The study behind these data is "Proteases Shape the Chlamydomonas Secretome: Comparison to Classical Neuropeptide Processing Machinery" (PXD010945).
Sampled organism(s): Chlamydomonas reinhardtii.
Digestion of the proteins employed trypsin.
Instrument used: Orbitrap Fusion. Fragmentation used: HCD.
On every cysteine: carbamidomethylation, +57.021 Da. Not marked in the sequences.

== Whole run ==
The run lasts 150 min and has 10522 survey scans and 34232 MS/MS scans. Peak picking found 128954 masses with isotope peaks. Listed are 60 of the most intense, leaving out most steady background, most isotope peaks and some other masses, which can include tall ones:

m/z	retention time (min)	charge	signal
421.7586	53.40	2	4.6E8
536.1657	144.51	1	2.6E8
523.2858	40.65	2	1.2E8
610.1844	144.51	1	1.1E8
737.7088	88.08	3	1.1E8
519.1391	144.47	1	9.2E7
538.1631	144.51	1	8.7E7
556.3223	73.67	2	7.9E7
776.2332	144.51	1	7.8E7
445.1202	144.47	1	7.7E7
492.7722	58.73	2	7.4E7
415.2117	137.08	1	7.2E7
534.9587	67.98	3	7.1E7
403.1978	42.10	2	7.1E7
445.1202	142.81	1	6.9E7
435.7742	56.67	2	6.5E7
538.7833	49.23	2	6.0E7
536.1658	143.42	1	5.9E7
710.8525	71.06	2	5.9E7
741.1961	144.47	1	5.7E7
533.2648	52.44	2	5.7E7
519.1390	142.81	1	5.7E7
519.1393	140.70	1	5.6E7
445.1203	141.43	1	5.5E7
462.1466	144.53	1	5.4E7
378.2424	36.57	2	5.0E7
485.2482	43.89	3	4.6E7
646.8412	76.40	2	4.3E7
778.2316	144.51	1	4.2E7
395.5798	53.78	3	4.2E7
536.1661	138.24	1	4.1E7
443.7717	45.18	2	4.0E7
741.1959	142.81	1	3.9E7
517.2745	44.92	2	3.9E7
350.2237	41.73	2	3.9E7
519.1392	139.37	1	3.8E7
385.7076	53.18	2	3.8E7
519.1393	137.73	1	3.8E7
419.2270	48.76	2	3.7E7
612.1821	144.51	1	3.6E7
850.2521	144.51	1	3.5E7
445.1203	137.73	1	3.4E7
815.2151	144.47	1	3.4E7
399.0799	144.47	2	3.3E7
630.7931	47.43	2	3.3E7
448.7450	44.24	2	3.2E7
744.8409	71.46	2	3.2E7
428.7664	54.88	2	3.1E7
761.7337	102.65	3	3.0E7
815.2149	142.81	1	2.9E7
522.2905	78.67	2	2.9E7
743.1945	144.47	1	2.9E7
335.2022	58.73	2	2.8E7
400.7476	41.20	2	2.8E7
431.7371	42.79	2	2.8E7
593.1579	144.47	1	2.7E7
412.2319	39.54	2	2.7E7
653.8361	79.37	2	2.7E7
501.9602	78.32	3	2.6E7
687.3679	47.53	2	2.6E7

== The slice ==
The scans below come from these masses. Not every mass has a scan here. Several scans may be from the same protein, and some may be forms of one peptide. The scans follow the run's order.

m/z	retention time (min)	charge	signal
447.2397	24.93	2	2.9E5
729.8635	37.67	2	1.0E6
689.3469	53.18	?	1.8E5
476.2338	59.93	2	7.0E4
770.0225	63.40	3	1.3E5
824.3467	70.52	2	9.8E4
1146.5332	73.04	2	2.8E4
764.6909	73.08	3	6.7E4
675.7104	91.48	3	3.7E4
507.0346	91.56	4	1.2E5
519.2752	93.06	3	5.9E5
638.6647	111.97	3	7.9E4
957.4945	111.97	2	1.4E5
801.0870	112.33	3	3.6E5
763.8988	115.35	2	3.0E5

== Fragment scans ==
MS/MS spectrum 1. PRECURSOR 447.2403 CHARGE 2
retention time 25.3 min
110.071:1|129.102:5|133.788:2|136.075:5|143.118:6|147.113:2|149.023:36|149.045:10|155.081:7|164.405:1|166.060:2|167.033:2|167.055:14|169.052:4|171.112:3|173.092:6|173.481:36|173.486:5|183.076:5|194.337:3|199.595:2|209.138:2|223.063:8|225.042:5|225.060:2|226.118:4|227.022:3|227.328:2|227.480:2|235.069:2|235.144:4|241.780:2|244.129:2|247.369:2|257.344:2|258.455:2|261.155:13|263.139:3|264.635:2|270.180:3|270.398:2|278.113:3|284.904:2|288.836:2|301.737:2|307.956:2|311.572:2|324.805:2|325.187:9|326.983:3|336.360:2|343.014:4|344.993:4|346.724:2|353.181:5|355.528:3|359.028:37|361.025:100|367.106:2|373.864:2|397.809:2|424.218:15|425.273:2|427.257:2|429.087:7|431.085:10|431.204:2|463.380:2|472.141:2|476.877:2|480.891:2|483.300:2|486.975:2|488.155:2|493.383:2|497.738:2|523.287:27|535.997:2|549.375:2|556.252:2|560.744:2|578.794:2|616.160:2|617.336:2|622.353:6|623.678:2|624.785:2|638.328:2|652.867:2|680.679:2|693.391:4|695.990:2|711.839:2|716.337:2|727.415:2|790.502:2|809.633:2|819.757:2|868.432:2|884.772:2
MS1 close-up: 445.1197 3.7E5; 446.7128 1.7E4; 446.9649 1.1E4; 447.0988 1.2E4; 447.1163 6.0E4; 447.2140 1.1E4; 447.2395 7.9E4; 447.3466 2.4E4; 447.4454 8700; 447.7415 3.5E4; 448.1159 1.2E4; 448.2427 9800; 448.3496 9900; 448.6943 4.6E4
What each peak is: 147.11 is y1 +K | 261.16 is y2 +N | 424.22 is y3 +Y | 523.29 is y4 +V | 622.35 is y5 +V | 693.39 is y6 +A | 129.10 is y1-H2O | 183.08 is b2-H2O | 353.18 is b4-H2O | 173.09 is a2 | 244.13 is a3 | 136.08 is imm Y
Call: EAAVVYNK
Match confidence: 0.99
From: 3'(2'),5'-bisphosphate nucleotidase 1 (CHLRE_08g376100v5, A0A2K3DHQ7)

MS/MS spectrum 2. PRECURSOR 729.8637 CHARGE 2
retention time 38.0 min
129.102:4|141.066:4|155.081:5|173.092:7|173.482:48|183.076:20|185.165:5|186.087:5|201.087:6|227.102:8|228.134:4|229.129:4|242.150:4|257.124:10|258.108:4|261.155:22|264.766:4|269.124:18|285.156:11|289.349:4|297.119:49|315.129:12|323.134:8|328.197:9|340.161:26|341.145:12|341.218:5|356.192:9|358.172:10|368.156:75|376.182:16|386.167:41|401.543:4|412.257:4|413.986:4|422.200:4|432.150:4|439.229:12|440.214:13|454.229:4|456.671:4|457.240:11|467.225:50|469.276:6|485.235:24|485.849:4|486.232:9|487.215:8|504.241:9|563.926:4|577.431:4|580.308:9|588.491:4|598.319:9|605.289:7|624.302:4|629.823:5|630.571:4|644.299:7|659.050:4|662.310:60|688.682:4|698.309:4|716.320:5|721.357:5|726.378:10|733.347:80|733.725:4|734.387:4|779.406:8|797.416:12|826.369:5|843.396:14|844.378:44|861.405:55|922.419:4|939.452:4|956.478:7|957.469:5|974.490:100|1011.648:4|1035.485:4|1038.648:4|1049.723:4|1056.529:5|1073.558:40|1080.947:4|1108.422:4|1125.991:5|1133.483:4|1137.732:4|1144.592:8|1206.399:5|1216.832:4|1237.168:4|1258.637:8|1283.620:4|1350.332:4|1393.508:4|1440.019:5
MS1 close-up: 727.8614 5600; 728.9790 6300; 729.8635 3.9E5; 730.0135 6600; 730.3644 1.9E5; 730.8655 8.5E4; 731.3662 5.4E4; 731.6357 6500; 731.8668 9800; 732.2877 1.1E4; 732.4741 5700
What each peak is: 261.16 is y2 +NK | 376.18 is y3 +D | 504.24 is y4 +Q | 605.29 is y5 +T | 662.31 is y6 +G | 733.35 is y7 +A | 861.41 is y8 +Q | 974.49 is y9 +L | 1073.56 is y10 +V | 1144.59 is y11 +A | 1258.64 is y13 +GG | 629.82 is y13++ | 201.09 is b2 +EA | 258.11 is b3 +G | 315.13 is b4 +G | 386.17 is b5 +A | 485.24 is b6 +V | 598.32 is b7 +L | 726.38 is b8 +Q | 797.42 is b9 +A | 129.10 is y1-H2O | 358.17 is y3-H2O | 486.23 is y4-H2O | 487.22 is y4-NH3 | 644.30 is y6-H2O | 716.32 is y7-NH3 | 843.40 is y8-H2O | 844.38 is y8-NH3 | 422.20 is y8-H2O++ | 956.48 is y9-H2O | 957.47 is y9-NH3 | 1056.53 is y10-NH3 | 183.08 is b2-H2O | 297.12 is b4-H2O | 368.16 is b5-H2O | 467.23 is b6-H2O | 580.31 is b7-H2O | 779.41 is b9-H2O | 173.09 is a2 | 457.24 is a6 | 186.09 is internal AGG | 228.13 is internal GAV | 242.15 is internal LQ | 257.12 is internal QAG | 285.16 is internal GGAV | 341.22 is internal VLQ | 412.26 is internal AVLQ
Call: EAGGAVLQAGTQDNK
Match confidence: 0.99
From: 3'(2'),5'-bisphosphate nucleotidase 1 (CHLRE_08g376100v5, A0A2K3DHQ7)

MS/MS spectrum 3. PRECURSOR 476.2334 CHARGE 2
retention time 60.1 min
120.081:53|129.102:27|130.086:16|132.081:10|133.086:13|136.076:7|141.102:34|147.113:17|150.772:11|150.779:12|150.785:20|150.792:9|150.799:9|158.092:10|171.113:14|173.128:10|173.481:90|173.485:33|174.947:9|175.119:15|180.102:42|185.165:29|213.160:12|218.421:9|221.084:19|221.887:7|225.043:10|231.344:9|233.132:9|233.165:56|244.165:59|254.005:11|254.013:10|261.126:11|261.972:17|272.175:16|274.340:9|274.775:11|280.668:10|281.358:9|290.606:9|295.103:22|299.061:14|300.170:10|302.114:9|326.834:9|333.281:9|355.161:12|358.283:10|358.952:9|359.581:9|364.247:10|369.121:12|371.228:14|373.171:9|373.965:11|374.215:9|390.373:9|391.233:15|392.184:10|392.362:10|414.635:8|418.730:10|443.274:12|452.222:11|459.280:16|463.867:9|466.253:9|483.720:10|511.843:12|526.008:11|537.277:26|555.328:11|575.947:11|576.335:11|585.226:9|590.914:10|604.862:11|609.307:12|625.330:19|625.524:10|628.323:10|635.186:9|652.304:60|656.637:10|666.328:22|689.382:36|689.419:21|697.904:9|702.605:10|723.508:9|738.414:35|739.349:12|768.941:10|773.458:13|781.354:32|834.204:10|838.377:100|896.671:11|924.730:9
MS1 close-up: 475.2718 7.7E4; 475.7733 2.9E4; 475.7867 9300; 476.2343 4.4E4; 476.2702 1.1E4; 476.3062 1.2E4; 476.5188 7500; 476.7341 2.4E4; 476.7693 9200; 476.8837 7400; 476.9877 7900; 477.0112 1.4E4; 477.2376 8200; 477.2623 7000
What each peak is: 147.11 is y1 +K | 244.17 is y2 +P | 391.23 is y3 +F | 609.31 is y5 +SM | 666.33 is y6 +G | 781.35 is y7 +D | 838.38 is y8 +G | 171.11 is b2 +IG | 129.10 is y1-H2O | 130.09 is y1-NH3 | 120.08 is imm F
Call: IGDGSMFPK
Match confidence: 0.99
From: Fructose-1,6-bisphosphatase class II (A0A499Q5H8)

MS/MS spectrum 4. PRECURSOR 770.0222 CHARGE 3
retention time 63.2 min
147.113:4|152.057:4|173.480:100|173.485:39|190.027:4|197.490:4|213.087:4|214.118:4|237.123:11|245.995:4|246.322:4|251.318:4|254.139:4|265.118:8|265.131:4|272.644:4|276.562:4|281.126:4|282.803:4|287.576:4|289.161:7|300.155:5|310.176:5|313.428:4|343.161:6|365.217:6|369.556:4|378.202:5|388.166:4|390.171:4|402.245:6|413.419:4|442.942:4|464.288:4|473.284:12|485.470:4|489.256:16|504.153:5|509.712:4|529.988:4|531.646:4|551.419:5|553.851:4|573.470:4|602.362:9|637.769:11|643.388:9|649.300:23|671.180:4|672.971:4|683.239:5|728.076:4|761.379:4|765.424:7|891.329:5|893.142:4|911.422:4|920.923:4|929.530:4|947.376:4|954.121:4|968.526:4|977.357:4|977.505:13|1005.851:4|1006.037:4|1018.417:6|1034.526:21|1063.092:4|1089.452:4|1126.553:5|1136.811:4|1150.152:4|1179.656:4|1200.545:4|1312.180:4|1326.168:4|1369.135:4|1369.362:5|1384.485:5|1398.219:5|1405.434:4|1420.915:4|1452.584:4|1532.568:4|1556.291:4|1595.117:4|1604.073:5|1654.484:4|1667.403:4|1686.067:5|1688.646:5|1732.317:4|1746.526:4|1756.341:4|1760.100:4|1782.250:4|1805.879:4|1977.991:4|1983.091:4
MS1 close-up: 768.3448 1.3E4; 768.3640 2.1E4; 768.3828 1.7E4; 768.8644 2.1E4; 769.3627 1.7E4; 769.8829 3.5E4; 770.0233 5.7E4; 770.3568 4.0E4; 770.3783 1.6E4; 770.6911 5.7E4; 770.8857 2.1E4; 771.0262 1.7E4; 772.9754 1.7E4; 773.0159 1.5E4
What each peak is: 402.25 is y3 +VQR | 602.36 is y5 +SI | 765.42 is y6 +Y | 977.51 is y8 +PD | 489.26 is y8++ | 1034.53 is y9 +G | 214.12 is b3 +AAA | 343.16 is b4 +E | 947.38 is b10 | 1018.42 is b11 +A | 1089.45 is b12 +A
Call: AAAEVM(ox)DGEGAANAGPDYSIVQR
Match confidence: 0.90
From: Fructose-1,6-bisphosphatase class II (A0A499Q5H8)

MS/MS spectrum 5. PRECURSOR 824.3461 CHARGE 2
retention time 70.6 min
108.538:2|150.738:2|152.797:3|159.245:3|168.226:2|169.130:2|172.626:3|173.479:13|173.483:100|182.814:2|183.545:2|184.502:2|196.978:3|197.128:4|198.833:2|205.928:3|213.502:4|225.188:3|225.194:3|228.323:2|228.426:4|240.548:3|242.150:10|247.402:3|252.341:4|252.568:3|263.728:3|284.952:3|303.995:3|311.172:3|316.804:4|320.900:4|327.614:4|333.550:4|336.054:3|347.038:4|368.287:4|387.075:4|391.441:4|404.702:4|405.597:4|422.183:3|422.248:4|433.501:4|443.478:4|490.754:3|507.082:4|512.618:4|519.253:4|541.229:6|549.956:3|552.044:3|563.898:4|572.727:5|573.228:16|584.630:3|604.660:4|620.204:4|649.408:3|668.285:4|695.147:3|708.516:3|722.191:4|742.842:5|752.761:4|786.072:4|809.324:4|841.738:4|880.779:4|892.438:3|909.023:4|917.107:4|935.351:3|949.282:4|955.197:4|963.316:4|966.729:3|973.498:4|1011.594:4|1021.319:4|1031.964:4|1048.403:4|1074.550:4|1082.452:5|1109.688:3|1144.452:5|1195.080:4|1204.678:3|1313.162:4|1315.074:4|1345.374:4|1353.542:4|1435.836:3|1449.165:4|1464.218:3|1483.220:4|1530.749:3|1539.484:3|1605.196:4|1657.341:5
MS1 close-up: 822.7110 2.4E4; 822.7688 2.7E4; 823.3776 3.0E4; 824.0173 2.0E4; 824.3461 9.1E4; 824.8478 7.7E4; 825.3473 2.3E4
What each peak is: 1144.45 is y9 | 572.73 is y9++ | 242.15 is b3 +GAL
Call: GALFDPGPCM(ox)YM(ox)EK
Match confidence: 0.60
From: Fructose-1,6-bisphosphatase class II (A0A499Q5H8), if the peptide is right

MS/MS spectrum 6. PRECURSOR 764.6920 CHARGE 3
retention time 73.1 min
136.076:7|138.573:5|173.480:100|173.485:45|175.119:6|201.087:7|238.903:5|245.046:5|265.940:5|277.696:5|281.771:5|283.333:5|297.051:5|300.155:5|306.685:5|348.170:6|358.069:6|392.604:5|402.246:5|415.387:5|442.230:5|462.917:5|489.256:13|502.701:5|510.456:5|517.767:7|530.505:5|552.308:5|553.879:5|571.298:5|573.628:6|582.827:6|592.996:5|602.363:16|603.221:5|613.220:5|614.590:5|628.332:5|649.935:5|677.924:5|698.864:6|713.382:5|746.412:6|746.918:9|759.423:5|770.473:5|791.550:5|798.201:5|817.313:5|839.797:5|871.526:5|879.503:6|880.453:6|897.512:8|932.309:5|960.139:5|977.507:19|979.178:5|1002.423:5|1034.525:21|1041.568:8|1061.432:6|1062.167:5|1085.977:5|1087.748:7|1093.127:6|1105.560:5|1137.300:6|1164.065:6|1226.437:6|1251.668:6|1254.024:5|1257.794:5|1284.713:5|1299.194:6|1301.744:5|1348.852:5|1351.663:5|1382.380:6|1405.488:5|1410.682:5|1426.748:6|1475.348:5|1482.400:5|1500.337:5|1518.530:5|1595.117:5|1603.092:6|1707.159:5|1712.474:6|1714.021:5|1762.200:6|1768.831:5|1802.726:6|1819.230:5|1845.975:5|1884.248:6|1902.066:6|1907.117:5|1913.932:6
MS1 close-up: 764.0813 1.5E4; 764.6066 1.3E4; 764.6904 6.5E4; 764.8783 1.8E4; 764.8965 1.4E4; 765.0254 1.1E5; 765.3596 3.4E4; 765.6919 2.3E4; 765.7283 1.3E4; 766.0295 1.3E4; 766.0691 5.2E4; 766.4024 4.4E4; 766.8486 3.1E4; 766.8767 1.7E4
Against scan 4, this peptide measures about 15.99 Da lighter. Recurring here: that scan's y3, y5, y8, y8++ and y9. Moved by the same mass: that scan's b11 to 1002.42.
What each peak is: 175.12 is y1 +R | 402.25 is y3 +VQ | 602.36 is y5 +SI | 880.45 is y7 +DY | 977.51 is y8 +P | 489.26 is y8++ | 1034.53 is y9 +G | 517.77 is y9++ | 1105.56 is y10 +A | 442.23 is b5 | 1002.42 is b11 | 136.08 is imm Y
Call: AAAEVMDGEGAANAGPDYSIVQR
Match confidence: 0.90
From: Fructose-1,6-bisphosphatase class II (A0A499Q5H8)
Another precursor seems to contribute: LRNEAIVTPAGEPTPLTAASGAR, charge 3, m/z 764.75; its peaks: 746.41 is y8 | 897.51 is b8 | 1041.57 is y11 | 1251.67 is b12

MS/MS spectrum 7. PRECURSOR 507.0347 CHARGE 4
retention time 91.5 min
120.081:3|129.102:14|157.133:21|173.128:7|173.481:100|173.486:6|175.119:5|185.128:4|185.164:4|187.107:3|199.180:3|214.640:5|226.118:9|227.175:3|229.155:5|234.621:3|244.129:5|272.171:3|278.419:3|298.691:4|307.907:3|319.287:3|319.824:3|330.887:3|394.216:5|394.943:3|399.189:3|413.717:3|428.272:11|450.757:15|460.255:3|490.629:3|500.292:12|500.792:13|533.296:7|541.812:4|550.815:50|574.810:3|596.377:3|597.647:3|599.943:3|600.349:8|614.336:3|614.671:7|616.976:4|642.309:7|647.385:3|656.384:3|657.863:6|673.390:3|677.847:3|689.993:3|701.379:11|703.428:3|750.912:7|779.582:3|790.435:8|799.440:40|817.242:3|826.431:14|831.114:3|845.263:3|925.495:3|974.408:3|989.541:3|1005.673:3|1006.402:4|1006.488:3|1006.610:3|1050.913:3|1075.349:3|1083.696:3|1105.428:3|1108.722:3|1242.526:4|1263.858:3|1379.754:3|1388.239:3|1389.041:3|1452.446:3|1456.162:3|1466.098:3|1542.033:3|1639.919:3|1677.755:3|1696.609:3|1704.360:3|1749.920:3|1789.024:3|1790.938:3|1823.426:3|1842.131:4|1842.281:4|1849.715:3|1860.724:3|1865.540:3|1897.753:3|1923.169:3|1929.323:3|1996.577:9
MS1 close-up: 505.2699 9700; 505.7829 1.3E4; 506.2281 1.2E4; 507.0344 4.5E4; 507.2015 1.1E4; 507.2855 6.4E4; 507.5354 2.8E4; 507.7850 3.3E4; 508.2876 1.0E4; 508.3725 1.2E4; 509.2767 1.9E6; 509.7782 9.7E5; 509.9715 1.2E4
What each peak is: 175.12 is y1 +R | 272.17 is y2 +P | 428.27 is y3 +R | 214.64 is y3++ | 656.38 is y5 +LD | 394.22 is y6++ +M | 450.76 is y7++ +L | 500.29 is y8++ +V | 550.82 is y9++ +T | 600.35 is y10++ +V | 657.86 is y11++ +D | 701.38 is y12++ +S | 750.91 is y13++ +V | 533.30 is y14+++ +P | 614.34 is y16+++ +DK | 185.13 is b2 +AL | 826.43 is b8 | 413.72 is b8++ | 925.50 is b9 +V | 541.81 is y9-H2O++ | 157.13 is a2 | 399.19 is internal PVSD | 500.79 is y8++ 13C
Call: ALDKPVSDVTVLMLDRPR
Match confidence: 0.99
From: Fructose-1,6-bisphosphatase class II (A0A499Q5H8)

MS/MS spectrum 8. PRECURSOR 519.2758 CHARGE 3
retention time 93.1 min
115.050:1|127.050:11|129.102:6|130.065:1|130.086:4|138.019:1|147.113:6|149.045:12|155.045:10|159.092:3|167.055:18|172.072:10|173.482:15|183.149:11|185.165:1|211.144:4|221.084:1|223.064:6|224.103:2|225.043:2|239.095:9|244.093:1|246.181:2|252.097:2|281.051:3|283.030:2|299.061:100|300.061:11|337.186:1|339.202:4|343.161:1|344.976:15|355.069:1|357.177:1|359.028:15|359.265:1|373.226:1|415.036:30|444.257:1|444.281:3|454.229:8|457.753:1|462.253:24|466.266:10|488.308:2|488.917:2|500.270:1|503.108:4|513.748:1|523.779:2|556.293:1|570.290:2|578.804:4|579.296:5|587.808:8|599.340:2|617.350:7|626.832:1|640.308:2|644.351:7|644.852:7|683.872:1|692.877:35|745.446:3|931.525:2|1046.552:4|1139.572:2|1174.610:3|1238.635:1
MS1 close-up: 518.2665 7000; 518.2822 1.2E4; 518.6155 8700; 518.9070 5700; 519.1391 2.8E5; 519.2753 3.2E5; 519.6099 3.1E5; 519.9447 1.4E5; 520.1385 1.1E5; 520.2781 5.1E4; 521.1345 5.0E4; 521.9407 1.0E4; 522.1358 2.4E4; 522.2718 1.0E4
What each peak is: 147.11 is y1 +K | 246.18 is y2 +V | 359.27 is y3 +L | 488.31 is y4 +E | 617.35 is y5 +E | 745.45 is y6 +K | 373.23 is y6++ | 931.53 is y7 +W | 466.27 is y7++ | 1046.55 is y8 +D | 523.78 is y8++ | 1174.61 is y9 +Q | 587.81 is y9++ | 644.35 is y10++ +L | 692.88 is y11++ +P | 462.25 is y11+++ | 500.27 is y12+++ +N | 172.07 is b2 +GN | 129.10 is y1-H2O | 130.09 is y1-NH3 | 599.34 is y5-H2O | 457.75 is y7-NH3++ | 578.80 is y9-H2O++ | 579.30 is y9-NH3++ | 683.87 is y11-H2O++ | 155.05 is b2-NH3 | 252.10 is b3-NH3 | 339.20 is internal PLQ | 357.18 is internal LQD | 454.23 is internal PLQD | 640.31 is internal PLQDW | 159.09 is imm W | 644.85 is y10++ 13C
Call: GNPLQDWKEELVK
Match confidence: 0.99
From: 3'(2'),5'-bisphosphate nucleotidase 1 (CHLRE_08g376100v5, A0A2K3DHQ7)

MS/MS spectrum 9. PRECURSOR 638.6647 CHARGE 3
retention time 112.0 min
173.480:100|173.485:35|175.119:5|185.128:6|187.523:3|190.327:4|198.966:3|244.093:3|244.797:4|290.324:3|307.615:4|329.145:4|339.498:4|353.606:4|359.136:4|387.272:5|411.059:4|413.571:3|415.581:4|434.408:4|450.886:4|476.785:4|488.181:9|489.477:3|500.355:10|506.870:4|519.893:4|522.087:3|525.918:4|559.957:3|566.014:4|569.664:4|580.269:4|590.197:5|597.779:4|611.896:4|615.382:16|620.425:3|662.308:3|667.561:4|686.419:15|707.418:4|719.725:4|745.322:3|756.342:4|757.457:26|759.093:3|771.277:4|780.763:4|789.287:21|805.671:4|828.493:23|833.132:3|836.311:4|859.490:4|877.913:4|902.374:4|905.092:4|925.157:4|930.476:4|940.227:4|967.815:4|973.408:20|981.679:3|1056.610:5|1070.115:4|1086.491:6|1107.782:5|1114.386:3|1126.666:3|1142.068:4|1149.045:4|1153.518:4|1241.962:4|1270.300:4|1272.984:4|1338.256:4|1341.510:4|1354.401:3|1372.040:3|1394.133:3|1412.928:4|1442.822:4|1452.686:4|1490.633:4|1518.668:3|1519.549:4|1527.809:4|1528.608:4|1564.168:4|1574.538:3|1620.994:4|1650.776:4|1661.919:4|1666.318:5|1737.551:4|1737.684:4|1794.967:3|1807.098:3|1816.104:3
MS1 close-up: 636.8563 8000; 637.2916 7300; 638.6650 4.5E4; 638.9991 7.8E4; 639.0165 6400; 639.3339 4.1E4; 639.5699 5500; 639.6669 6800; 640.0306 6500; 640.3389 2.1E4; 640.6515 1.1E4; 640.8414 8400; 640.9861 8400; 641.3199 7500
What each peak is: 175.12 is y1 +R | 387.27 is y3 +IV | 500.36 is y4 +I | 615.38 is y5 +D | 686.42 is y6 +A | 757.46 is y7 +A | 828.49 is y8 +A | 1056.61 is y10 +DI | 185.13 is b2 +LA | 973.41 is b8 | 1086.49 is b9 +I | 329.15 is internal AAAD | 359.14 is internal PTC | 488.18 is internal PTCE | 789.29 is internal PTCEWD
Call: LAPTCEWDIAAADIIVR
Match confidence: 0.99
From: 3'(2'),5'-bisphosphate nucleotidase 1 (CHLRE_08g376100v5, A0A2K3DHQ7)

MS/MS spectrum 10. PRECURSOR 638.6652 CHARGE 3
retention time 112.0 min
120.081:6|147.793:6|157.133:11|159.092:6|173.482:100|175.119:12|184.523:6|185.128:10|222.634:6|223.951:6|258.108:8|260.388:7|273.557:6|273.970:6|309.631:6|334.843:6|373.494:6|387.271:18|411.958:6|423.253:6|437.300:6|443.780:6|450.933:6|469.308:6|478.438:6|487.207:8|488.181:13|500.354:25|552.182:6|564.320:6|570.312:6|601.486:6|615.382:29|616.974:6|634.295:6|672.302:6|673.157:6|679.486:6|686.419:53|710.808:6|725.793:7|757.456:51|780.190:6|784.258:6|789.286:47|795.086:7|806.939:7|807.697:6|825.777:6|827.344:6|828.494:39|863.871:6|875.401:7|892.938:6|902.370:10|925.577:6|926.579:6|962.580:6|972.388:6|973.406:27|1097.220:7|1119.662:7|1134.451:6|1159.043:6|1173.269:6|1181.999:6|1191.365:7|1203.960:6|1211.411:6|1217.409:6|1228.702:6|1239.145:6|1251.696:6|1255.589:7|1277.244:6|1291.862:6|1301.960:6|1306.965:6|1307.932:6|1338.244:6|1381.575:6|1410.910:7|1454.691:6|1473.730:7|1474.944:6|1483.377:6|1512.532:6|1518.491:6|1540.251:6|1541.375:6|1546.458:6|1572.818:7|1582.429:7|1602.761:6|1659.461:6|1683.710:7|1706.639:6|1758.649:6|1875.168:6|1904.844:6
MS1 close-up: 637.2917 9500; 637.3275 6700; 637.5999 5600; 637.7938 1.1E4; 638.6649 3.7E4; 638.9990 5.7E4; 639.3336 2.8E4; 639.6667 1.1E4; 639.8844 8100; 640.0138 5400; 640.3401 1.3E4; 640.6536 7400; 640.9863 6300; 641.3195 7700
The same precursor as scan 9 and at about the same time. The peaks in common include that scan's b8, y1, y3, y4, y5, y6, y7 and y8.
What each peak is: 175.12 is y1 +R | 387.27 is y3 +IV | 500.35 is y4 +I | 615.38 is y5 +D | 686.42 is y6 +A | 757.46 is y7 +A | 828.49 is y8 +A | 185.13 is b2 +LA | 672.30 is b6 | 973.41 is b8 +WD | 157.13 is a2 | 258.11 is internal AAD | 488.18 is internal PTCE | 789.29 is internal PTCEWD | 159.09 is imm W
Call: LAPTCEWDIAAADIIVR
Match confidence: 0.99
From: 3'(2'),5'-bisphosphate nucleotidase 1 (CHLRE_08g376100v5, A0A2K3DHQ7)

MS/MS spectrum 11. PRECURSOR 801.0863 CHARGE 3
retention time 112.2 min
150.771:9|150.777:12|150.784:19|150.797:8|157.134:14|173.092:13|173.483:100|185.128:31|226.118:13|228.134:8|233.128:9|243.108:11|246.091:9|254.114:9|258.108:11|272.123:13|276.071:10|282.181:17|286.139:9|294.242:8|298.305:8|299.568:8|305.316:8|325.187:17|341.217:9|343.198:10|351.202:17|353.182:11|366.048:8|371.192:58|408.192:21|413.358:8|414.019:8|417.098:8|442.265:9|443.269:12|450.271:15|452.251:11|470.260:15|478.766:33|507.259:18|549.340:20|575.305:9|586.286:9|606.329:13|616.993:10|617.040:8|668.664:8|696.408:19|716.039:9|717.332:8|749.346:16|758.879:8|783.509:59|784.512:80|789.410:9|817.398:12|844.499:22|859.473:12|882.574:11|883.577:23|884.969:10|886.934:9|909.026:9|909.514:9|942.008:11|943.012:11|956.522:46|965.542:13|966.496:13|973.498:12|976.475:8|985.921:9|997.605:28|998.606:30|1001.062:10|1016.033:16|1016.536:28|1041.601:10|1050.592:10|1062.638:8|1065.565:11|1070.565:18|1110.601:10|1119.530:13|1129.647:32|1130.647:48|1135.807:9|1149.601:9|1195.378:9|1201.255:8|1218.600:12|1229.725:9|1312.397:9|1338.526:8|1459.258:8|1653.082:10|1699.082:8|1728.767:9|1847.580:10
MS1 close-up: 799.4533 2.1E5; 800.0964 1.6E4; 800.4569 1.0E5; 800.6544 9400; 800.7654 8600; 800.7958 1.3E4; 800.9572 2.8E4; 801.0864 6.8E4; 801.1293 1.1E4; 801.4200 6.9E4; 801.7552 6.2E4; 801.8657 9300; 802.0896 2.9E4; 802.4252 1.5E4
What each peak is: 351.20 is y3 +FGK | 450.27 is y4 +V | 549.34 is y5 +V | 696.41 is y6 +F | 859.47 is y7 +Y | 956.52 is y8 +P | 478.77 is y8++ | 1070.57 is y9 +N | 884.97 is y15++ | 966.50 is y16++ +Y | 1016.03 is y17++ +V | 1065.57 is y18++ +V | 272.12 is b3 +EAA | 371.19 is b4 +V | 470.26 is b5 +V | 1119.53 is b10 | 1218.60 is b11 +V | 254.11 is b3-H2O | 353.18 is b4-H2O | 452.25 is b5-H2O | 173.09 is a2 | 343.20 is a4 | 442.27 is a5 | 325.19 is internal LNP | 341.22 is internal AAVV | 408.19 is internal PYF | 507.26 is internal PYFV | 606.33 is internal PYFVV | 1016.54 is y17++ 13C
Call: EAAVVYNKEDVLNPYFVVFGK
Match confidence: 0.99
From: 3'(2'),5'-bisphosphate nucleotidase 1 (CHLRE_08g376100v5, A0A2K3DHQ7)

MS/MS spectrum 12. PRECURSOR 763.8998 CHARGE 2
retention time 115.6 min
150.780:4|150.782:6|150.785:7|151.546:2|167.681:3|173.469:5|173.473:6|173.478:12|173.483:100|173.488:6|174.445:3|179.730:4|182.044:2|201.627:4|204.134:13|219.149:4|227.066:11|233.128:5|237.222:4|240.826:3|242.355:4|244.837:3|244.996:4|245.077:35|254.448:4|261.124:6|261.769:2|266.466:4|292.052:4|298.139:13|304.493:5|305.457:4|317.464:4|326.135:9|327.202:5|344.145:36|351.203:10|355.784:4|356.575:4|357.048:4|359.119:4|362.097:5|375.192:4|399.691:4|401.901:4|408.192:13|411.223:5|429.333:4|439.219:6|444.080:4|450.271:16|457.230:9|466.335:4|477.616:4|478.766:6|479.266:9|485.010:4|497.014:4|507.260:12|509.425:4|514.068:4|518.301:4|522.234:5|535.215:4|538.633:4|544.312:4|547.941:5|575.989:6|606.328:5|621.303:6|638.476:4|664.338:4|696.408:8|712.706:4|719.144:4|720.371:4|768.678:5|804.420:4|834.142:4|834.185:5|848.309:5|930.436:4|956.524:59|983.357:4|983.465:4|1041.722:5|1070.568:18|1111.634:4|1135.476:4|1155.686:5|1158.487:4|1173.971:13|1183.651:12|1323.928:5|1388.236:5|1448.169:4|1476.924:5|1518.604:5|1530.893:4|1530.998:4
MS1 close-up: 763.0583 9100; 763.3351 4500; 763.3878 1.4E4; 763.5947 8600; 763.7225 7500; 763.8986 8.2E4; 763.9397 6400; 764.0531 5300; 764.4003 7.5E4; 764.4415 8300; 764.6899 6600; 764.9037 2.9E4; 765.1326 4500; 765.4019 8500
Compared with scan 11, the neutral mass is about 874.45 Da lighter. The peaks in common include that scan's y3, y4, y6, y8, y8++ and y9. Shifted by that mass: that scan's b10 to 245.08 (b2 here), b11 to 344.15 (b3 here).
What each peak is: 204.13 is y2 +GK | 351.20 is y3 +F | 450.27 is y4 +V | 696.41 is y6 +FV | 956.52 is y8 +PY | 478.77 is y8++ | 1070.57 is y9 +N | 1183.65 is y10 +L | 245.08 is b2 +ED | 344.15 is b3 +V | 457.23 is b4 +L | 227.07 is b2-H2O | 326.14 is b3-H2O | 439.22 is b4-H2O | 327.20 is internal VLN | 408.19 is internal PYF | 507.26 is internal PYFV | 522.23 is internal NPYF | 606.33 is internal PYFVV
Call: EDVLNPYFVVFGK
Match confidence: 0.99
From: 3'(2'),5'-bisphosphate nucleotidase 1 (CHLRE_08g376100v5, A0A2K3DHQ7)

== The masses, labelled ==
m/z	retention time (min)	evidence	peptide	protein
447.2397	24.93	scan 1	EAAVVYNK	3'(2'),5'-bisphosphate nucleotidase 1 (A0A2K3DHQ7)
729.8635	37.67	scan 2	EAGGAVLQAGTQDNK	3'(2'),5'-bisphosphate nucleotidase 1 (A0A2K3DHQ7)
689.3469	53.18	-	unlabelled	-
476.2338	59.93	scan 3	IGDGSMFPK	Fructose-1,6-bisphosphatase class II (A0A499Q5H8)
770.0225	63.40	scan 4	AAAEVM(ox)DGEGAANAGPDYSIVQR	Fructose-1,6-bisphosphatase class II (A0A499Q5H8)
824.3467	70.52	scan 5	GALFDPGPCM(ox)YM(ox)EK (uncertain)	Fructose-1,6-bisphosphatase class II (A0A499Q5H8), if the peptide is right
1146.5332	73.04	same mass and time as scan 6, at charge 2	AAAEVMDGEGAANAGPDYSIVQR	Fructose-1,6-bisphosphatase class II (A0A499Q5H8)
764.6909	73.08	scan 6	AAAEVMDGEGAANAGPDYSIVQR	Fructose-1,6-bisphosphatase class II (A0A499Q5H8)
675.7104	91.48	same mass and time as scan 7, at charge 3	ALDKPVSDVTVLMLDRPR	Fructose-1,6-bisphosphatase class II (A0A499Q5H8)
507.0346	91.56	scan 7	ALDKPVSDVTVLMLDRPR	Fructose-1,6-bisphosphatase class II (A0A499Q5H8)
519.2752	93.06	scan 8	GNPLQDWKEELVK	3'(2'),5'-bisphosphate nucleotidase 1 (A0A2K3DHQ7)
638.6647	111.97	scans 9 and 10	LAPTCEWDIAAADIIVR	3'(2'),5'-bisphosphate nucleotidase 1 (A0A2K3DHQ7)
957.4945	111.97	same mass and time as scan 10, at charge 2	LAPTCEWDIAAADIIVR	3'(2'),5'-bisphosphate nucleotidase 1 (A0A2K3DHQ7)
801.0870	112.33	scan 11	EAAVVYNKEDVLNPYFVVFGK	3'(2'),5'-bisphosphate nucleotidase 1 (A0A2K3DHQ7)
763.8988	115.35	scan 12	EDVLNPYFVVFGK	3'(2'),5'-bisphosphate nucleotidase 1 (A0A2K3DHQ7)

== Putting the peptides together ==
- Scans 1, 2, 8, 9, 10, 11 and 12: 6 peptides of 3'(2'),5'-bisphosphate nucleotidase 1 (CHLRE_08g376100v5, A0A2K3DHQ7). These scans cover residues 231-296 of its 306 residues.
- Scans 3, 4, 6 and 7: 3 peptides of Fructose-1,6-bisphosphatase class II (A0A499Q5H8). These scans cover residues 57-79, 148-156 and 228-245 of its 444 residues. Scan 5 may belong here too.